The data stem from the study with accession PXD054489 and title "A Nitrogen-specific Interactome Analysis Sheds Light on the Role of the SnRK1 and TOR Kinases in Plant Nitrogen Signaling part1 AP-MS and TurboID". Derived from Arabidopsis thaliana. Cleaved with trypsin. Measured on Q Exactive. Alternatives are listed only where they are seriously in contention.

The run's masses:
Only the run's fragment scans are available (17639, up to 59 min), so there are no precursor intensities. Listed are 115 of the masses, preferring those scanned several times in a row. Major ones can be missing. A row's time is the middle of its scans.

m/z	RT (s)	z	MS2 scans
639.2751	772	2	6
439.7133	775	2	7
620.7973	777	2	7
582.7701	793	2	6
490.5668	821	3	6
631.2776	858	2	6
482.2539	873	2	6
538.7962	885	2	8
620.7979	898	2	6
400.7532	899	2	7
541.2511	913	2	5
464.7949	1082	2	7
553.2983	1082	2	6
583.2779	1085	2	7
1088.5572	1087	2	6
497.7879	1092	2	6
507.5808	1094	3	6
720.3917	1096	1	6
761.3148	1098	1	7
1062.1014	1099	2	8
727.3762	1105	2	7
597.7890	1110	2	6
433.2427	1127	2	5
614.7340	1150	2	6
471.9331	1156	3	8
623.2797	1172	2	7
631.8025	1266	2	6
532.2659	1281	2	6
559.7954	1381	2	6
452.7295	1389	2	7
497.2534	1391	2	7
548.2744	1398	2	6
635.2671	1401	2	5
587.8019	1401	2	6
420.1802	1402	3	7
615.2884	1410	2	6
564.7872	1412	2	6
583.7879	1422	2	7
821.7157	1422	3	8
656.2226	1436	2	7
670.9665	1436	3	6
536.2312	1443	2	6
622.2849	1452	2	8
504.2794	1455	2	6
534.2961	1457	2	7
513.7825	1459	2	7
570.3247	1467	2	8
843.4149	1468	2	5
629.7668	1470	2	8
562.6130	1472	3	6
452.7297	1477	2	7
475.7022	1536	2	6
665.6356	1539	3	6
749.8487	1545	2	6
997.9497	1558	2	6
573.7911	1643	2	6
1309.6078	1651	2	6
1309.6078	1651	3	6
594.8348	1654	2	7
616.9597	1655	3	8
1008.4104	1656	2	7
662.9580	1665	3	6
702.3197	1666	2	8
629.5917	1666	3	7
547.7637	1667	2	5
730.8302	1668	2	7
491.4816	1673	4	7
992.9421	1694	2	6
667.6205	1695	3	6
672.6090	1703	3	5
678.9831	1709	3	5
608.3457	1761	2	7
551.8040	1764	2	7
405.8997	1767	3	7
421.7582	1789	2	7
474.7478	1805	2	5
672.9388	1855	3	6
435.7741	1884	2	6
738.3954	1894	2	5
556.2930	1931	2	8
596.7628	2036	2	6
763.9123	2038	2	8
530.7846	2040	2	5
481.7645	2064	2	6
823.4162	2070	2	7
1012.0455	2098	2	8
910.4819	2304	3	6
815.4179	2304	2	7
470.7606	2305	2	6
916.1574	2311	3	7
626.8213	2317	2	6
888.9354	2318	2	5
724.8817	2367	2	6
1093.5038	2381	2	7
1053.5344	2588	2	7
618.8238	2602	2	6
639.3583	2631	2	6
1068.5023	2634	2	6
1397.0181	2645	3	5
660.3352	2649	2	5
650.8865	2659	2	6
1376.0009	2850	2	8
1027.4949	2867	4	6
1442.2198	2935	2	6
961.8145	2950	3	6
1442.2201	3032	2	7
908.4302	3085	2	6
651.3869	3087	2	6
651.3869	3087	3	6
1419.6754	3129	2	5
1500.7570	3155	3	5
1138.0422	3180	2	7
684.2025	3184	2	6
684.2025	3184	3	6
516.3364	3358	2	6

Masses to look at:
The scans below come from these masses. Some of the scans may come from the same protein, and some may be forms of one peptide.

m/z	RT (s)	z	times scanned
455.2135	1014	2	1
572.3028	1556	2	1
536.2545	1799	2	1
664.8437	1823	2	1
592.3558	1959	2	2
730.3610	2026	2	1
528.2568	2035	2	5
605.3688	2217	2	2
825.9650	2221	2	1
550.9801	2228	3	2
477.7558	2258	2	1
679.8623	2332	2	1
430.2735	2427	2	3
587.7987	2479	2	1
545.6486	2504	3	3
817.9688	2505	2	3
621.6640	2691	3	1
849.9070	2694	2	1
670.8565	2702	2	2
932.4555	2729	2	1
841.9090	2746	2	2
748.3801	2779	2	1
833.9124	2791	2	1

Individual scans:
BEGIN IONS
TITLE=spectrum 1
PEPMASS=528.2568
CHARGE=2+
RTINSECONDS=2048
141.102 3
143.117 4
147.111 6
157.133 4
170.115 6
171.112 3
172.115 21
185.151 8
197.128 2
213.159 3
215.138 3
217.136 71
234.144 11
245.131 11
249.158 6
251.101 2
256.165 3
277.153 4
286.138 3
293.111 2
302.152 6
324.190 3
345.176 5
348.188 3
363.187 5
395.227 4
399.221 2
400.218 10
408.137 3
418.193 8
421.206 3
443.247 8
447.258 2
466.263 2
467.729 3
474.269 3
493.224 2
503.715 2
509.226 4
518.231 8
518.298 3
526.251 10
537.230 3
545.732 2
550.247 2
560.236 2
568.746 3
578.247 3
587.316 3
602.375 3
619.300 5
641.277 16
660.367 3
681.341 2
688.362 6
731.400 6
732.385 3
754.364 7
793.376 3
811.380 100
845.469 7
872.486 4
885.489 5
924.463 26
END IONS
Ranking:
#1 MLGLDYESK - 99%
From: Probable alpha,alpha-trehalose-phosphate synthase [UDP-forming] 11 (TPS11, Q9ZV48) (or a close relative)
Peaks accounted for:
LG-CO internal: 143.117
y1: 147.111
LG internal: 171.112
a2: 217.136
y2: 234.144
b2: 245.131
GLD internal: 286.138
YE internal: 293.111
b3: 302.152
y3-H2O: 345.176
y3: 363.187
LGLD internal: 399.221
DYE internal: 408.137
y4-NH3: 509.226
y4: 526.251
y5: 641.277
y6: 754.364
y7-H2O: 793.376
y7: 811.380
y8: 924.463

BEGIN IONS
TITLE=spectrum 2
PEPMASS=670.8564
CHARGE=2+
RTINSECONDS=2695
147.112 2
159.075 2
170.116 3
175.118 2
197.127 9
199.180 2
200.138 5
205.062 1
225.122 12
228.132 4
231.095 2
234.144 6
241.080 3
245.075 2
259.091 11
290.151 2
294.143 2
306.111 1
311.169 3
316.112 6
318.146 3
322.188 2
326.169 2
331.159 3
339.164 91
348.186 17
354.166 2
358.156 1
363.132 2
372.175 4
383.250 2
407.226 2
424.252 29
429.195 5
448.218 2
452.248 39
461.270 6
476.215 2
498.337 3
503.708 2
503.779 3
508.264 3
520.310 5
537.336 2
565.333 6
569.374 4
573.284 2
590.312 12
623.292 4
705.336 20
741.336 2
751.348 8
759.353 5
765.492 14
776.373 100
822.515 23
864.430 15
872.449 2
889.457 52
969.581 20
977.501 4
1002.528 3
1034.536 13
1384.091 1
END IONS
Ranking:
#1 [Gln->pyro-Glu]-QINLIADEINSK - 99%
From: Probable alpha,alpha-trehalose-phosphate synthase [UDP-forming] 11 (TPS11, Q9ZV48)
Peaks accounted for:
y1: 147.112
a2: 197.127
IN-CO internal: 200.138
b2: 225.122
IN internal: 228.132
y2: 234.144
DE internal: 245.075
a3: 311.169
ADE internal: 316.112
y3-NH3: 331.159
b3: 339.164
y3: 348.186
DEI internal: 358.156
a4: 424.252
IADE internal: 429.195
b4: 452.248
y4: 461.270
a5: 537.336
b5: 565.333
y5-NH3: 573.284
y5: 590.312
y6: 705.336
y7-NH3: 759.353
y7: 776.373
y8: 889.457
Further peaks fit a co-eluting peptide: SAM[Oxidation]GLIQDWFR [z=2] - b2 159.075, y1 175.118, b3 306.111, y2 322.188, b4 363.132, b5 476.215, y3 508.264, y4 623.292, y5 751.348, y6 864.430, y8 1034.536

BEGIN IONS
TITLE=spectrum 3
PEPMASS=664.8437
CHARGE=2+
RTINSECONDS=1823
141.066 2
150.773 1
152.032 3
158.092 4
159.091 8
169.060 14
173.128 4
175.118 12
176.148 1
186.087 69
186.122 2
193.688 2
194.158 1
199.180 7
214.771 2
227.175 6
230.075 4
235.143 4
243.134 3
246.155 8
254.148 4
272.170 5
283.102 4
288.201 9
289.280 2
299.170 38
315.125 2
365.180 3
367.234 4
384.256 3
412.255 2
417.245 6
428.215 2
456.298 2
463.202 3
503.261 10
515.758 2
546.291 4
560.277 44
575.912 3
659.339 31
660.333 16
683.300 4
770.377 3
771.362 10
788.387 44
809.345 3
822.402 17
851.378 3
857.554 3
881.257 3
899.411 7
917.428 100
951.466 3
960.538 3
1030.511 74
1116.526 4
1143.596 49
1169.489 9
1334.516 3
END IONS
Ranking:
#1 GQLLEQNEELR - 99%
From: Probable alpha,alpha-trehalose-phosphate synthase [UDP-forming] 11 (TPS11, Q9ZV48)
Peaks accounted for:
a2: 158.092
b2-NH3: 169.060
y1: 175.118
b2: 186.087
LL-CO internal: 199.180
LL internal: 227.175
LE internal: 243.134
y2: 288.201
b3: 299.170
b4: 412.255
y3: 417.245
y8²⁺: 515.758
y4: 546.291
y5: 660.333
y6-H2O: 770.377
y6-NH3: 771.362
y6: 788.387
y7-H2O: 899.411
y7: 917.428
y8: 1030.511
y9: 1143.596

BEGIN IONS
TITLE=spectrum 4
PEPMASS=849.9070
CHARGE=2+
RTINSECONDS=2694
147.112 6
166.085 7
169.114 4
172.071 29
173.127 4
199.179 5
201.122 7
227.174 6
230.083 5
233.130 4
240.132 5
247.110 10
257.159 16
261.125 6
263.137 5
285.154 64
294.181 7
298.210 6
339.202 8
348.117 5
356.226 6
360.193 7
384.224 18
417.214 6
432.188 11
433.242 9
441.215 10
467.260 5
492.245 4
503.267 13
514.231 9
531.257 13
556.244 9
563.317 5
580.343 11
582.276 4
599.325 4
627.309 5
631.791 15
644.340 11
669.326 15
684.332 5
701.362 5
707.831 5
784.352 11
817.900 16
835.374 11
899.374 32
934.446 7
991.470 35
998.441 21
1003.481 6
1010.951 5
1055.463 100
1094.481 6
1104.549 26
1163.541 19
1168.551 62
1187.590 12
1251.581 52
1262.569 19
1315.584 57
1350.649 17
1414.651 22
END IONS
Ranking:
#1 GNIVM[Oxidation]LGVDDLDM[Oxidation]FK - 99%
From: Probable alpha,alpha-trehalose-phosphate synthase [UDP-forming] 11 (TPS11, Q9ZV48)
Peaks accounted for:
y1: 147.112
b2: 172.071
M[Oxidation]L-CO internal: 233.130
VM[Oxidation] internal: 247.110
a3: 257.159
M[Oxidation]L internal: 261.125
b3: 285.154
y2: 294.181
a4: 356.226
IVM[Oxidation] internal: 360.193
b4: 384.224
VM[Oxidation]LG internal: 417.214
y3: 441.215
b5-CH4SO: 467.260
y4-CH4SO: 492.245
b5-NH3: 514.231
b5: 531.257
y4: 556.244
b6-CH4SO: 580.343
b6-NH3: 627.309
b6: 644.340
y5: 669.326
b7-NH3: 684.332
b7: 701.362
y12²⁺: 707.831
y6: 784.352
precursor-CH4SO²⁺: 817.900
y7-CH4SO: 835.374
y7: 899.374
y8-CH4SO: 934.446
y9-CH4SO: 991.470
y8: 998.441
y9: 1055.463
y10-CH4SO: 1104.549
y10: 1168.551
y11-CH4SO: 1251.581
y11: 1315.584
y12-CH4SO: 1350.649
y12: 1414.651

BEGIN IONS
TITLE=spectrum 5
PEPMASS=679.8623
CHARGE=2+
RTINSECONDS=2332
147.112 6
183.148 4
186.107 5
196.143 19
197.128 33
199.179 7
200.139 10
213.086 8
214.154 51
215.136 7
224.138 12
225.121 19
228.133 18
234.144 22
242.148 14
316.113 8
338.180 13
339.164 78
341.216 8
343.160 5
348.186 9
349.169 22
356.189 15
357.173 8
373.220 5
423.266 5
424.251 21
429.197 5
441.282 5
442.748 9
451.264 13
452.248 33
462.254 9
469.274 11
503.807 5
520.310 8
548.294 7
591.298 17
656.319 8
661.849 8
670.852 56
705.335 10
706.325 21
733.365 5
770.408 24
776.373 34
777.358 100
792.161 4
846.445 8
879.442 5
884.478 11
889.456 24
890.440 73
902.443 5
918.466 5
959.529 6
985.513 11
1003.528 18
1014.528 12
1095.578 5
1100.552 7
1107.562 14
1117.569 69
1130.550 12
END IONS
Ranking:
#1 QINLIADEIN[Deamidated]SK - 98%
From: Probable alpha,alpha-trehalose-phosphate synthase [UDP-forming] 11 (TPS11, Q9ZV48)
Peaks accounted for:
y1: 147.112
IN-CO internal: 200.139
a2: 214.154
b2-H2O: 224.138
b2-NH3: 225.121
IN internal: 228.133
y2: 234.144
b2: 242.148
ADE internal: 316.113
b3-H2O: 338.180
b3-NH3: 339.164
INL internal: 341.216
y3: 349.169
b3: 356.189
IADE internal: 429.197
a4: 441.282
b4-H2O: 451.264
b4-NH3: 452.248
y4: 462.254
b4: 469.274
y5: 591.298
precursor-H2O²⁺: 670.852
y6: 706.325
y7: 777.358
y8: 890.440
y9-H2O: 985.513
y9: 1003.528
b10-H2O: 1107.562
y10: 1117.569

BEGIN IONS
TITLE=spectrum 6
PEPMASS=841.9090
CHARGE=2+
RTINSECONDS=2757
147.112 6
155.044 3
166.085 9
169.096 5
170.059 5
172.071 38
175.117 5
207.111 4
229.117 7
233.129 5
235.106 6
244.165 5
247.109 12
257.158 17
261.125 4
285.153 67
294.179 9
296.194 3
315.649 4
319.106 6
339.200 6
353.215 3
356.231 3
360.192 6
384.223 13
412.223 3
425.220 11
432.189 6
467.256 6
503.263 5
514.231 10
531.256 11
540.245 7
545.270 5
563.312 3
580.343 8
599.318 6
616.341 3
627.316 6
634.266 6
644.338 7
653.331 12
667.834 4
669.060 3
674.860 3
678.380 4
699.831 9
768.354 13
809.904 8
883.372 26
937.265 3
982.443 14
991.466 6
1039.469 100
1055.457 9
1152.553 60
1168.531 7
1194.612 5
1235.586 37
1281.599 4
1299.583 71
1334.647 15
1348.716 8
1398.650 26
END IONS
Relative to scan 4, the neutral mass is about 16.00 Da lighter. Recurring here: that scan's b2, b3, b4, b5, b6, y1 and y2. Moved by the same mass: that scan's y3 to 425.220, y4 to 540.245, y5 to 653.331, y6 to 768.354, y7 to 883.372.
Ranking:
#1 GNIVM[Oxidation]LGVDDLDMFK - 99%
From: Probable alpha,alpha-trehalose-phosphate synthase [UDP-forming] 11 (TPS11, Q9ZV48)
Peaks accounted for:
y1: 147.112
b2-NH3: 155.044
b2: 172.071
DL internal: 229.117
M[Oxidation]L-CO internal: 233.129
VM[Oxidation] internal: 247.109
a3: 257.158
M[Oxidation]L internal: 261.125
b3: 285.153
y2: 294.179
IVM[Oxidation] internal: 360.192
b4: 384.223
y3: 425.220
b5-CH4SO: 467.256
a5: 503.263
b5-NH3: 514.231
b5: 531.256
y4: 540.245
b6-CH4SO: 580.343
a6: 616.341
b6-NH3: 627.316
b6: 644.338
y5: 653.331
y12-CH4SO²⁺: 667.834
y12²⁺: 699.831
y6: 768.354
precursor-CH4SO²⁺: 809.904
y7: 883.372
y8: 982.443
y9: 1039.469
y10: 1152.553
y11-CH4SO: 1235.586
y11: 1299.583
y12: 1398.650

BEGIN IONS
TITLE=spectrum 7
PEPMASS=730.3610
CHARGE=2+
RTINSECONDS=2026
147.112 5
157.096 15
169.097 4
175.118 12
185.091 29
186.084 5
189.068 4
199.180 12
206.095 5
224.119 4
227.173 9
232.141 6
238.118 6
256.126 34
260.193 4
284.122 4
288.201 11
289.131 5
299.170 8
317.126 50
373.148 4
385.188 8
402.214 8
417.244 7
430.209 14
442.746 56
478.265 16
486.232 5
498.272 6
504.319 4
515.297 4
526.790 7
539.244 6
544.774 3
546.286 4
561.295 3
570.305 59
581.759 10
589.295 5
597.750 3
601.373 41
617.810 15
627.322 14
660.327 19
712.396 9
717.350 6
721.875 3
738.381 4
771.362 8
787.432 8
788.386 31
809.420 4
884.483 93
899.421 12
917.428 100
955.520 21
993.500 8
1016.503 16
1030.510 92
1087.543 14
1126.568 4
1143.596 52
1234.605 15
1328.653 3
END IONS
Compared with scan 3, the neutral mass is about 131.03 Da heavier. Recurring here: scan 3's y2, y3, y4, y5, y6, y7, y8 and y9. Shifted by that mass: that scan's b2 to 317.126 (b3 here), b3 to 430.209 (b4 here).
Ranking:
#1 MGQLLEQNEELR - 99%
From: Probable alpha,alpha-trehalose-phosphate synthase [UDP-forming] 11 (TPS11, Q9ZV48)
Peaks accounted for:
y1: 175.118
b2: 189.068
LL-CO internal: 199.180
LL internal: 227.173
y2: 288.201
a3: 289.131
GQL internal: 299.170
b3: 317.126
a4: 402.214
y3: 417.244
b4: 430.209
y4: 546.286
y10-H2O²⁺: 627.322
y5: 660.327
y6-NH3: 771.362
y6: 788.386
y7-H2O: 899.421
y7: 917.428
y8: 1030.510
y9-NH3: 1126.568
y9: 1143.596

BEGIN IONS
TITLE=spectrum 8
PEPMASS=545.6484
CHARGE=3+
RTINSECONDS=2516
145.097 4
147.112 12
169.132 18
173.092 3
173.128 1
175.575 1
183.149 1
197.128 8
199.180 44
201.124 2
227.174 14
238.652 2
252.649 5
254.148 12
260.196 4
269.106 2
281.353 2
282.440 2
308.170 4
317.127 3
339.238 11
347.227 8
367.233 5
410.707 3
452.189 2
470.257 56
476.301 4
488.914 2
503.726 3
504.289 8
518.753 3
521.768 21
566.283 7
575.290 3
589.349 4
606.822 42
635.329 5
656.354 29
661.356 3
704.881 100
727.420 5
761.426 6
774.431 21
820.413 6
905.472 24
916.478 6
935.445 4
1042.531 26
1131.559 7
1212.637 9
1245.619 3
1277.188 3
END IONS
Ranking:
#1 ILPVGIHMGQIESIK - 99%
From: Probable alpha,alpha-trehalose-phosphate synthase [UDP-forming] 11 (TPS11, Q9ZV48)
Peaks accounted for:
y1: 147.112
PV-CO internal: 169.132
SI-CO internal: 173.128
PV internal: 197.128
a2: 199.180
SI internal: 201.124
b2: 227.174
PVG internal: 254.148
y2: 260.196
HM internal: 269.106
GIH internal: 308.170
MGQ internal: 317.127
y3: 347.227
LPVG internal: 367.233
y13³⁺: 470.257
PVGIH internal: 504.289
y9²⁺: 521.768
y5: 589.349
y11²⁺: 606.822
PVGIHM internal: 635.329
y12²⁺: 656.354
y13²⁺: 704.881
y14²⁺: 761.426
y7: 774.431
y8: 905.472
y9: 1042.531
y11: 1212.637

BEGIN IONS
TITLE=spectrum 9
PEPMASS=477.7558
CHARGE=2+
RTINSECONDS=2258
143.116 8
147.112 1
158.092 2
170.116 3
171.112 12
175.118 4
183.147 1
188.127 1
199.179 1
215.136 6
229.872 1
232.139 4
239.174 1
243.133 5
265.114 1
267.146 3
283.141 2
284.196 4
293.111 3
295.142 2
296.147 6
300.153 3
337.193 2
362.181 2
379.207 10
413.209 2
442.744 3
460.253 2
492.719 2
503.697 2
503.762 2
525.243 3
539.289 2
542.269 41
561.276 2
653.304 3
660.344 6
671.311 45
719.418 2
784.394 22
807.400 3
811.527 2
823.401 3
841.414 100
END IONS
Ranking:
#1 IGLEYFGR - 99%
From: Probable alpha,alpha-trehalose-phosphate synthase [UDP-forming] 11 (TPS11, Q9ZV48)
Peaks accounted for:
a2: 143.116
y1-NH3: 158.092
b2: 171.112
y1: 175.118
LE-CO internal: 215.136
y2: 232.139
LE internal: 243.133
b3: 284.196
EY internal: 293.111
GLE internal: 300.153
y3-NH3: 362.181
y3: 379.207
y4-NH3: 525.243
y4: 542.269
y5-H2O: 653.304
y5: 671.311
y6: 784.394
y7-H2O: 823.401
y7: 841.414

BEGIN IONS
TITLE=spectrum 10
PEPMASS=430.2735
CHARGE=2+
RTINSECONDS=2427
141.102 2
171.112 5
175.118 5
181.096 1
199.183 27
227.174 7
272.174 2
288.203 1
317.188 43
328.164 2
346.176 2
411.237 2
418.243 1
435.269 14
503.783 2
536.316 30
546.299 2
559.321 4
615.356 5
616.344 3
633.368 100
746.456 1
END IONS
Ranking:
#1 ILPTFLR - 99%
From: Probable alpha,alpha-trehalose-phosphate synthase [UDP-forming] 11 (TPS11, Q9ZV48)
Peaks accounted for:
y1: 175.118
b2: 227.174
y2: 288.203
y5²⁺: 317.188
PTF-H2O internal: 328.164
PTF internal: 346.176
y3-NH3: 418.243
y3: 435.269
y4: 536.316
y5-H2O: 615.356
y5-NH3: 616.344
y5: 633.368
y6: 746.456

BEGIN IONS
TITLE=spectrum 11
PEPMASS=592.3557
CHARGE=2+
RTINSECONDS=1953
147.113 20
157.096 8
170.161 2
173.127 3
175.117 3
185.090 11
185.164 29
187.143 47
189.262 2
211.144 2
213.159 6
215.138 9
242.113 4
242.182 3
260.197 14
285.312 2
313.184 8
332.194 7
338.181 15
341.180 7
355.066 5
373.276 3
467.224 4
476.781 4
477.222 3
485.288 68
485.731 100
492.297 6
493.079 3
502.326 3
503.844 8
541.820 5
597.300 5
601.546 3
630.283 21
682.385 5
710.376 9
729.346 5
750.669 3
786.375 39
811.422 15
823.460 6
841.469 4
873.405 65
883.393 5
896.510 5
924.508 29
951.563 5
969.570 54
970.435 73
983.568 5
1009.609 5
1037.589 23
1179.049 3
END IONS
Ranking:
#1 TLPVRDEILK - 99%
From: Probable alpha,alpha-trehalose-phosphate synthase [UDP-forming] 11 (TPS11, Q9ZV48)
Peaks accounted for:
y1: 147.113
a2: 187.143
b2: 215.138
y2: 260.197
y3: 373.276
y8-NH3²⁺: 476.781
y8²⁺: 485.288
y4: 502.326
y9²⁺: 541.820
PVRDE internal: 597.300
b6: 682.385
PVRDEI internal: 710.376
b7: 811.422
a8: 896.510
b8: 924.508
y8-H2O: 951.563
y8: 969.570
b9: 1037.589

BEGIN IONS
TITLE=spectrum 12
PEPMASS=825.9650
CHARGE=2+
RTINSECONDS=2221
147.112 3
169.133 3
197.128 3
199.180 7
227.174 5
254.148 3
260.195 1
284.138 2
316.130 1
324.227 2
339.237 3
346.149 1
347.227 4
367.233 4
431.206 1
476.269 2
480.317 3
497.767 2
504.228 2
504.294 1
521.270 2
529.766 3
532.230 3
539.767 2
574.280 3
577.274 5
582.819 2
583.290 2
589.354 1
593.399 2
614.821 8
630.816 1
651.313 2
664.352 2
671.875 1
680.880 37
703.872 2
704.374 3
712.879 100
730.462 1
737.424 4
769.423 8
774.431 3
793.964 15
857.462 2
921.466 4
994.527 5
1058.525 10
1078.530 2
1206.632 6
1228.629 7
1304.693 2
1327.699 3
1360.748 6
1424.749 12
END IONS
Relative to scan 8, this peptide measures about 15.99 Da heavier. The peaks in common include that scan's b2, y1, y2, y3, y5 and y7. Shifted by that mass, divided by the ion's charge: that scan's y8 to 921.466, y9 to 1058.525, y9²⁺ to 529.766, y11 to 1228.629, y11²⁺ to 614.821.
Ranking:
#1 ILPVGIHM[Oxidation]GQIESIK - 99%
From: Probable alpha,alpha-trehalose-phosphate synthase [UDP-forming] 11 (TPS11, Q9ZV48)
Peaks accounted for:
y1: 147.112
PV-CO internal: 169.133
PV internal: 197.128
a2: 199.180
b2: 227.174
PVG internal: 254.148
y2: 260.195
b3: 324.227
y3: 347.227
LPVG internal: 367.233
y4: 476.269
b5: 480.317
y9-CH4SO²⁺: 497.767
PVGIH internal: 504.294
y9²⁺: 529.766
y11-CH4SO²⁺: 582.819
y5: 589.354
b6: 593.399
y11²⁺: 614.821
y12²⁺: 664.352
y13-CH4SO²⁺: 680.880
y13-H2O²⁺: 703.872
y13-H2O²⁺ M+1: 704.374
y13²⁺: 712.879
b7: 730.462
y14-CH4SO²⁺: 737.424
y14²⁺: 769.423
y7: 774.431
precursor-CH4SO²⁺: 793.964
y8: 921.466
y9-CH4SO: 994.527
y9: 1058.525
y11: 1228.629
b12: 1304.693
y12: 1327.699
y13-CH4SO: 1360.748
y13: 1424.749

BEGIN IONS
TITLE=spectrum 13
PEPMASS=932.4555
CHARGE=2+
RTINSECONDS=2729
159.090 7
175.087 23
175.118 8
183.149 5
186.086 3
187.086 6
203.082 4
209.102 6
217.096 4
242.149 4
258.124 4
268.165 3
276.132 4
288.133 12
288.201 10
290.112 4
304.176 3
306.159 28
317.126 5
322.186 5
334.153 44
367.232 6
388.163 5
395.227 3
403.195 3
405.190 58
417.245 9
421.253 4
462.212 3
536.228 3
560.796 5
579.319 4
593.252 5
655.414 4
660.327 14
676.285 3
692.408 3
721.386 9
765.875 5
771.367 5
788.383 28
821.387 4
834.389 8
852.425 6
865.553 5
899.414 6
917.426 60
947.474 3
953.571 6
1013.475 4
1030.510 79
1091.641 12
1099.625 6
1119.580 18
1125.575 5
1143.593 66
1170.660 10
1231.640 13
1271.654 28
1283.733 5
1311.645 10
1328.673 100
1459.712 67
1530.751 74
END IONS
Compared with scan 7, the neutral mass is about 404.19 Da heavier. The peaks in common include that scan's y1, y2, y3, y5, y6, y7, y8 and y9. Moved by the same mass: scan 7's b2 to 593.252 (b5 here), b4 to 834.389 (b7 here).
Ranking:
#1 FWAMGQLLEQNEELR - 99%
From: Probable alpha,alpha-trehalose-phosphate synthase [UDP-forming] 11 (TPS11, Q9ZV48)
Peaks accounted for:
W immonium: 159.090
y1: 175.118
GQ internal: 186.086
AM internal: 203.082
QL internal: 242.149
WA internal: 258.124
y2: 288.201
a2: 306.159
MGQ internal: 317.126
b2: 334.153
AMGQ internal: 388.163
b3: 405.190
y3: 417.245
b4: 536.228
b5: 593.252
y5: 660.327
y13²⁺: 765.875
y6: 788.383
b7: 834.389
y7-H2O: 899.414
y7: 917.426
b8: 947.474
y8-NH3: 1013.475
y8: 1030.510
y9-H2O: 1125.575
y9: 1143.593
y10: 1271.654
y11-NH3: 1311.645
y11: 1328.673
y12: 1459.712
y13: 1530.751

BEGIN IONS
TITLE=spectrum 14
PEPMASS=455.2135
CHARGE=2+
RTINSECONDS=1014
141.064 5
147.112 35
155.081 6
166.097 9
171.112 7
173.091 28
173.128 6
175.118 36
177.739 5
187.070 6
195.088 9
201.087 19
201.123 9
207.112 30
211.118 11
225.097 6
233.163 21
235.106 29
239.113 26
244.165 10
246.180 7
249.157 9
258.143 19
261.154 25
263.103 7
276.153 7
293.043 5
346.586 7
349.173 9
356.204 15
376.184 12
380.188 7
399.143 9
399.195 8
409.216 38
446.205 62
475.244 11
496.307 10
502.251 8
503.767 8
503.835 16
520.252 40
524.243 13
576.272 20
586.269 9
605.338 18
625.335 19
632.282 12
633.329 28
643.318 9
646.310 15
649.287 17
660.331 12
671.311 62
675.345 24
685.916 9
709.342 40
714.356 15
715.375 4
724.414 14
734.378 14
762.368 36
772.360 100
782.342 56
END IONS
Ranking:
#1 HTFDYAR - 98%
From: Probable alpha,alpha-trehalose-phosphate synthase [UDP-forming] 11 (TPS11, Q9ZV48) (or a close relative)
Peaks accounted for:
y1: 175.118
a2: 211.118
b2: 239.113
y3: 409.216
precursor-H2O²⁺: 446.205
y4: 524.243
y5: 671.311
y6: 772.360

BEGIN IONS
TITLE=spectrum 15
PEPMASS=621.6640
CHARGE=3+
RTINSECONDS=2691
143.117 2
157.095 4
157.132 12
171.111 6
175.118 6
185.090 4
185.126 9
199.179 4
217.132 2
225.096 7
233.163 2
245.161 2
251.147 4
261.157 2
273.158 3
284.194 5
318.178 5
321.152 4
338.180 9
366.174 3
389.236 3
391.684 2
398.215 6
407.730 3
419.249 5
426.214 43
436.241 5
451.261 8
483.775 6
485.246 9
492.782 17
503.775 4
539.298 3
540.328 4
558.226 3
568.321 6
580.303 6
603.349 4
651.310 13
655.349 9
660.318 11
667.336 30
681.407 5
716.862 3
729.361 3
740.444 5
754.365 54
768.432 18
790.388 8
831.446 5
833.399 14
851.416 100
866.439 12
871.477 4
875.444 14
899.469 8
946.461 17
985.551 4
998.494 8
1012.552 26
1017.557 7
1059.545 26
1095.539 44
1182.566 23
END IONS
Ranking:
#1 LGIFLHSPFPSSEIYR - 99%
From: Probable alpha,alpha-trehalose-phosphate synthase [UDP-forming] 11 (TPS11, Q9ZV48)
Peaks accounted for:
a2: 143.117
SP-CO internal: 157.095
b2: 171.111
y1: 175.118
SP internal: 185.090
HS internal: 225.096
IF-CO internal: 233.163
LH internal: 251.147
IF internal: 261.157
b3: 284.194
GIF internal: 318.178
y2-NH3: 321.152
y2: 338.180
FLH internal: 398.215
y7²⁺: 426.214
y3: 451.261
FLHS internal: 485.246
y4: 580.303
y11-H2O²⁺: 651.310
y11²⁺: 660.318
y5: 667.336
b6: 681.407
y12²⁺: 716.862
a7: 740.444
y6: 754.365
b7: 768.432
y13²⁺: 790.388
y7-H2O: 833.399
y7: 851.416
y15-H2O²⁺: 866.439
y15²⁺: 875.444
y8: 998.494
b9: 1012.552
y9: 1095.539
y10: 1182.566

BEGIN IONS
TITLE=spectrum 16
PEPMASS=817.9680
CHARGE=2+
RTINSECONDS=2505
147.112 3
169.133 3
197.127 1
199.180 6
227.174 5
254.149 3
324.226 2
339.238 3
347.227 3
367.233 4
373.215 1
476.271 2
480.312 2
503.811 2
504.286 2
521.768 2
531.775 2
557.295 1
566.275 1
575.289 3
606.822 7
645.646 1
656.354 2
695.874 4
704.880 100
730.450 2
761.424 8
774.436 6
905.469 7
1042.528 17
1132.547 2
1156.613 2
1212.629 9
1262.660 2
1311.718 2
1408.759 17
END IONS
The same neutral mass as scan 8, at another charge and at about the same time. Shared peaks include that scan's y8, y9, y9²⁺, y11, y11²⁺, y12²⁺, y13²⁺ and y14²⁺.
Ranking:
#1 ILPVGIHMGQIESIK - 99%
From: Probable alpha,alpha-trehalose-phosphate synthase [UDP-forming] 11 (TPS11, Q9ZV48)
Peaks accounted for:
y1: 147.112
PV-CO internal: 169.133
PV internal: 197.127
a2: 199.180
b2: 227.174
PVG internal: 254.149
b3: 324.226
y3: 347.227
LPVG internal: 367.233
y4: 476.271
b5: 480.312
PVGIH internal: 504.286
y9²⁺: 521.768
y11²⁺: 606.822
y12²⁺: 656.354
y13-H2O²⁺: 695.874
y13²⁺: 704.880
b7: 730.450
y14²⁺: 761.424
y7: 774.436
y8: 905.469
y9: 1042.528
y11: 1212.629
y13: 1408.759

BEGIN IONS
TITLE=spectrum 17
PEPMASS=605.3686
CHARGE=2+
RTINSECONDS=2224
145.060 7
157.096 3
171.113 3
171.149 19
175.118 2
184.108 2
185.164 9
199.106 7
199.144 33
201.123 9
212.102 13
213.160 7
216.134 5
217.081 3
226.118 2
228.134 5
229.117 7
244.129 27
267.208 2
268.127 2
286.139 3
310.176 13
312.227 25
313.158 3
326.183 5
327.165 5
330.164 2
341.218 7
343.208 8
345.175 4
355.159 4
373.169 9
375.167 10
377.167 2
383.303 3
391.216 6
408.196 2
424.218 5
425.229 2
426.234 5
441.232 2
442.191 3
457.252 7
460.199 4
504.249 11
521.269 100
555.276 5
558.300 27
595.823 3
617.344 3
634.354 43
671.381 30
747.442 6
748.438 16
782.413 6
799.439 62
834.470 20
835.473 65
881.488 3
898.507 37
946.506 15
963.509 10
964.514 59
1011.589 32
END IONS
Ranking:
#1 VVLVQITNPAR - 99%
From: Probable alpha,alpha-trehalose-phosphate synthase [UDP-forming] 11 (TPS11, Q9ZV48)
Peaks accounted for:
a2: 171.149
y1: 175.118
b2: 199.144
b3: 312.227
y3-NH3: 326.183
LVQ internal: 341.218
y3: 343.208
y7-H2O²⁺: 391.216
ITNP internal: 426.234
y4: 457.252
y5: 558.300
y6: 671.381
y7-NH3: 782.413
y7: 799.439
y8-NH3: 881.488
y8: 898.507
y9: 1011.589
Further peaks fit a co-eluting peptide: SGVESILPNYK [z=2] - b2 145.060, b3 244.129, y2 310.176, b4 373.169, y3 424.218, b5 460.199, y4 521.269, y5 634.354, y6 747.442, y7 834.470, y8 963.509

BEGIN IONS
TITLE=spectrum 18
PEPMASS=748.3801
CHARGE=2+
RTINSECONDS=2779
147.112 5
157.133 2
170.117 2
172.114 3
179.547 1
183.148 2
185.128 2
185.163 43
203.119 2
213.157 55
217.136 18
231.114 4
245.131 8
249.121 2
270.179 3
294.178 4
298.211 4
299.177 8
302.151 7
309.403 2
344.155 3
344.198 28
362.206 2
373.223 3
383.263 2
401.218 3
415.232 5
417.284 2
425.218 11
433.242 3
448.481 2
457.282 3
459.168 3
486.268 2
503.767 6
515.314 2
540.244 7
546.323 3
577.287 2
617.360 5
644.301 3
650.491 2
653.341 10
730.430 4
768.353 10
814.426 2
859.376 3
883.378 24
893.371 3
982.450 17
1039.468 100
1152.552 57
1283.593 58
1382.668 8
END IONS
Relative to scan 6, the neutral mass is about 187.06 Da lighter. Recurring here: that scan's y2, y3, y4, y6, y7, y8, y9 and y10. Moved by the same mass: scan 6's b5 to 344.198 (b3 here), b6 to 457.282 (b4 here).
Ranking:
#1 IVMLGVDDLDMFK - 99%
From: Probable alpha,alpha-trehalose-phosphate synthase [UDP-forming] 11 (TPS11, Q9ZV48)
Peaks accounted for:
y1: 147.112
a2: 185.163
VM-CO internal: 203.119
b2: 213.157
ML-CO internal: 217.136
VM internal: 231.114
ML internal: 245.131
LGV internal: 270.179
y2: 294.178
MLG internal: 302.151
b3: 344.198
VMLG internal: 401.218
y3: 425.218
b4: 457.282
DDLD internal: 459.168
y4: 540.244
y6: 768.353
y7: 883.378
y8: 982.450
y9: 1039.468
y10: 1152.552
y11: 1283.593
y12: 1382.668

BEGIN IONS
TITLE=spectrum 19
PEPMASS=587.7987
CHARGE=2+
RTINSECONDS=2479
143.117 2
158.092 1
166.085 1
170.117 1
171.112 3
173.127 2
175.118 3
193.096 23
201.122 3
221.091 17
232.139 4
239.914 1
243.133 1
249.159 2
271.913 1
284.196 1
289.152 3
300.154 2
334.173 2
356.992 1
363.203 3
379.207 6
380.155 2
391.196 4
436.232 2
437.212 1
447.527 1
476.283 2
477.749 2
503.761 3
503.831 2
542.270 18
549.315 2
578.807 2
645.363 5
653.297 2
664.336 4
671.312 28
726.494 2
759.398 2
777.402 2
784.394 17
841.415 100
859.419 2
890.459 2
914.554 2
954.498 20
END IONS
Against scan 9, this peptide measures about 220.09 Da heavier. Recurring here: that scan's y1, y2, y3, y4, y5, y6 and y7. Shifted by that mass: that scan's b2 to 391.196 (b4 here).
Ranking:
#1 GYIGLEYFGR - 99%
From: Probable alpha,alpha-trehalose-phosphate synthase [UDP-forming] 11 (TPS11, Q9ZV48)
Peaks accounted for:
IG-CO internal: 143.117
y1-NH3: 158.092
IG internal: 171.112
y1: 175.118
a2: 193.096
b2: 221.091
y2: 232.139
LE internal: 243.133
IGL internal: 284.196
GLE internal: 300.154
b3: 334.173
a4: 363.203
y3: 379.207
b4: 391.196
y8²⁺: 477.749
y4: 542.270
y5-H2O: 653.297
y5: 671.312
y6: 784.394
y7: 841.415
y8: 954.498

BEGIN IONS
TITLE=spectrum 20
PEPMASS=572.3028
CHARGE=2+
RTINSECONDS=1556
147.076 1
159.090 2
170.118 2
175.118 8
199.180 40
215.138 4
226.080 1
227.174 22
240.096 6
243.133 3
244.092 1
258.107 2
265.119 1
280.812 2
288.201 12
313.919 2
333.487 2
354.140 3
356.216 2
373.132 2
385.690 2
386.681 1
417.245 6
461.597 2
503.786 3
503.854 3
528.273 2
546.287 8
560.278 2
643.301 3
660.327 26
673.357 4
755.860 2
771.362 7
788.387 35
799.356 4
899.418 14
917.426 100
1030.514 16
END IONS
Relative to scan 3, the neutral mass is about 185.08 Da lighter. Recurring here: that scan's y1, y2, y3, y4, y5, y6, y7 and y8. Shifted by that mass: scan 3's b4 to 227.174 (b2 here).
Ranking:
#1 LLEQNEELR - 99%
From: Probable alpha,alpha-trehalose-phosphate synthase [UDP-forming] 11 (TPS11, Q9ZV48)
Peaks accounted for:
y1: 175.118
a2: 199.180
LE-CO internal: 215.138
NE-H2O internal: 226.080
b2: 227.174
EQ-H2O internal: 240.096
LE internal: 243.133
NE internal: 244.092
EQ internal: 258.107
y2: 288.201
b3: 356.216
NEE internal: 373.132
y6-H2O²⁺: 385.690
y3: 417.245
y4-H2O: 528.273
y4: 546.287
y5-NH3: 643.301
y5: 660.327
y6-NH3: 771.362
y6: 788.387
y7-H2O: 899.418
y7: 917.426
y8: 1030.514

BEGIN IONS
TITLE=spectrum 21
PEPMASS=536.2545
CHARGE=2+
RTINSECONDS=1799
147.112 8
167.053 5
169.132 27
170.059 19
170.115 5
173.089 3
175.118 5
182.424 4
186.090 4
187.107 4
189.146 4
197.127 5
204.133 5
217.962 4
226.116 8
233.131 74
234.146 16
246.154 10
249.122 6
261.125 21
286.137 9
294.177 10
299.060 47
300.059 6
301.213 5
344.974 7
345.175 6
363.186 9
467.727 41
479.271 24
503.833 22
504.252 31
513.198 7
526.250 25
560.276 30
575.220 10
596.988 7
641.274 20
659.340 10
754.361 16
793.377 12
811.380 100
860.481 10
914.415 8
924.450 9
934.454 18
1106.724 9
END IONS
Relative to scan 1, the neutral mass is about 16.00 Da heavier. Shared peaks include scan 1's y1, y2, y3, y4, y5, y6, y7 and y8. Moved by the same mass: that scan's b2 to 261.125.
Ranking:
#1 M[Oxidation]LGLDYESK - 99%
From: Probable alpha,alpha-trehalose-phosphate synthase [UDP-forming] 11 (TPS11, Q9ZV48) (or a close relative)
Peaks accounted for:
y1: 147.112
b2-CH4SO: 197.127
a2: 233.131
y2: 234.146
b2: 261.125
GLD internal: 286.137
y3-H2O: 345.175
y3: 363.186
precursor-CH4SO²⁺: 504.252
y4: 526.250
y5: 641.274
y6: 754.361
y7-H2O: 793.377
y7: 811.380
y8: 924.450

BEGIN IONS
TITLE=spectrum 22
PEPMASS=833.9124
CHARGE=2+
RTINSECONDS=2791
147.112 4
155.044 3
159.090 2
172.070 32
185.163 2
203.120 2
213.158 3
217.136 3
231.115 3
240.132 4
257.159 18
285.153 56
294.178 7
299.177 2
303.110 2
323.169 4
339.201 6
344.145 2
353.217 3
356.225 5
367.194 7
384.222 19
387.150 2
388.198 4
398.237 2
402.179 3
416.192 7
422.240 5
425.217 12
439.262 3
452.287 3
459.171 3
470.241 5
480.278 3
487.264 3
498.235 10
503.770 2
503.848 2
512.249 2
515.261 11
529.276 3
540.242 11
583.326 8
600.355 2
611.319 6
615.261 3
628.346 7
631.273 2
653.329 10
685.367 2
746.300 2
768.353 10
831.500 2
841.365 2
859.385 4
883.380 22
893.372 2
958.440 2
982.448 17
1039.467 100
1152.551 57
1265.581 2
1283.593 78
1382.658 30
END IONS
Compared with scan 6, this peptide measures about 15.99 Da lighter. The peaks in common include that scan's y3, y4, y5, y6, y7, y8, y9 and y10. Moved by the same mass: that scan's b5 to 515.261, b6 to 628.346, y11 to 1283.593, y12 to 1382.658.
Ranking:
#1 GNIVMLGVDDLDMFK - 99%
From: Probable alpha,alpha-trehalose-phosphate synthase [UDP-forming] 11 (TPS11, Q9ZV48)
Peaks accounted for:
y1: 147.112
b2-NH3: 155.044
b2: 172.070
IV-CO internal: 185.163
VM-CO internal: 203.120
IV internal: 213.158
VM internal: 231.115
a3: 257.159
b3: 285.153
y2: 294.178
DDL internal: 344.145
a4: 356.225
b4-NH3: 367.194
b4: 384.222
GVDD internal: 387.150
y3: 425.217
DDLD internal: 459.171
a5: 487.264
b5-NH3: 498.235
b5: 515.261
y4: 540.242
b6-NH3: 611.319
b6: 628.346
y5: 653.329
b7: 685.367
y6: 768.353
y7: 883.380
y8: 982.448
y9: 1039.467
y10: 1152.551
y11-H2O: 1265.581
y11: 1283.593
y12: 1382.658

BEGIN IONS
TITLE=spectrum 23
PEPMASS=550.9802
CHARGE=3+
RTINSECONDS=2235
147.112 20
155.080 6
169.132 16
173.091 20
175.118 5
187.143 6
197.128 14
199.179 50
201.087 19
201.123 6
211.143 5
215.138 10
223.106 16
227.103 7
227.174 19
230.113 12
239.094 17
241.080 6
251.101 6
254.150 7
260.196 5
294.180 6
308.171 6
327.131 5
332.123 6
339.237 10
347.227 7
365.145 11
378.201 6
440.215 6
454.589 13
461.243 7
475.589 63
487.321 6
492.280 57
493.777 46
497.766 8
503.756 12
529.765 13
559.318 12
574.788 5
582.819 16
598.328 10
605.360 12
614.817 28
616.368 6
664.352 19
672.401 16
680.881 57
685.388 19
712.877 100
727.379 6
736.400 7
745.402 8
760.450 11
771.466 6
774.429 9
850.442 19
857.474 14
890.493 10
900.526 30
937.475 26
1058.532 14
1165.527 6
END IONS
Same neutral mass as scan 12, at another charge and at about the same time. Shared peaks include scan 12's y2, y3, y7, y9, y9²⁺, y11²⁺, y12²⁺ and y13²⁺.
Ranking:
#1 ILPVGIHM[Oxidation]GQIESIK - 99%
From: Probable alpha,alpha-trehalose-phosphate synthase [UDP-forming] 11 (TPS11, Q9ZV48)
Peaks accounted for:
y1: 147.112
a2: 199.179
b2: 227.174
PVG internal: 254.150
y2: 260.196
GIH internal: 308.171
y3: 347.227
y13³⁺: 475.589
y9-CH4SO²⁺: 497.766
y9²⁺: 529.765
y11-CH4SO²⁺: 582.819
y11²⁺: 614.817
y12²⁺: 664.352
y13-CH4SO²⁺: 680.881
y13²⁺: 712.877
y7: 774.429
y9: 1058.532

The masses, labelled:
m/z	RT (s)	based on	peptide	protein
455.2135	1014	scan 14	HTFDYAR	TPS11 (or a close relative)
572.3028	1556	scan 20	LLEQNEELR	TPS11
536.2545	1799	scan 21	M[Oxidation]LGLDYESK	TPS11 (or a close relative)
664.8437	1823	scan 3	GQLLEQNEELR	TPS11
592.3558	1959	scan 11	TLPVRDEILK	TPS11
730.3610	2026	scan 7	MGQLLEQNEELR	TPS11
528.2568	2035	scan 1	MLGLDYESK	TPS11 (or a close relative)
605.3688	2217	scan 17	VVLVQITNPAR	TPS11
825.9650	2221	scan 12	ILPVGIHM[Oxidation]GQIESIK	TPS11
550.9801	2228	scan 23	ILPVGIHM[Oxidation]GQIESIK	TPS11
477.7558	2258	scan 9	IGLEYFGR	TPS11
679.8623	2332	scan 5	QINLIADEIN[Deamidated]SK	TPS11
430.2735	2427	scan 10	ILPTFLR	TPS11
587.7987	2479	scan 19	GYIGLEYFGR	TPS11
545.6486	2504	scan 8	ILPVGIHMGQIESIK	TPS11
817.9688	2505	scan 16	ILPVGIHMGQIESIK	TPS11
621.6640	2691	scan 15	LGIFLHSPFPSSEIYR	TPS11
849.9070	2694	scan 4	GNIVM[Oxidation]LGVDDLDM[Oxidation]FK	TPS11
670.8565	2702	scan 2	[Gln->pyro-Glu]-QINLIADEINSK	TPS11
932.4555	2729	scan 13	FWAMGQLLEQNEELR	TPS11
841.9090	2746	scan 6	GNIVM[Oxidation]LGVDDLDMFK	TPS11
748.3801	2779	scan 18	IVMLGVDDLDMFK	TPS11
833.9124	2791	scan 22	GNIVMLGVDDLDMFK	TPS11

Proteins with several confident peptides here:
- Scans 1, 2, 3, 4, 5, 6, 7, 8, 9, 10, 11, 12, 13, 14, 15, 16, 17, 18, 19, 20, 21, 22 and 23: 16 peptides of Probable alpha,alpha-trehalose-phosphate synthase [UDP-forming] 11 (TPS11, Q9ZV48). These scans cover residues 202-208, 216-241, 252-258, 267-275, 277-286, 292-306, 324-338, 344-358, 361-371 and 383-394 of its 862 residues. 2 of the peptides could also come from a close relative.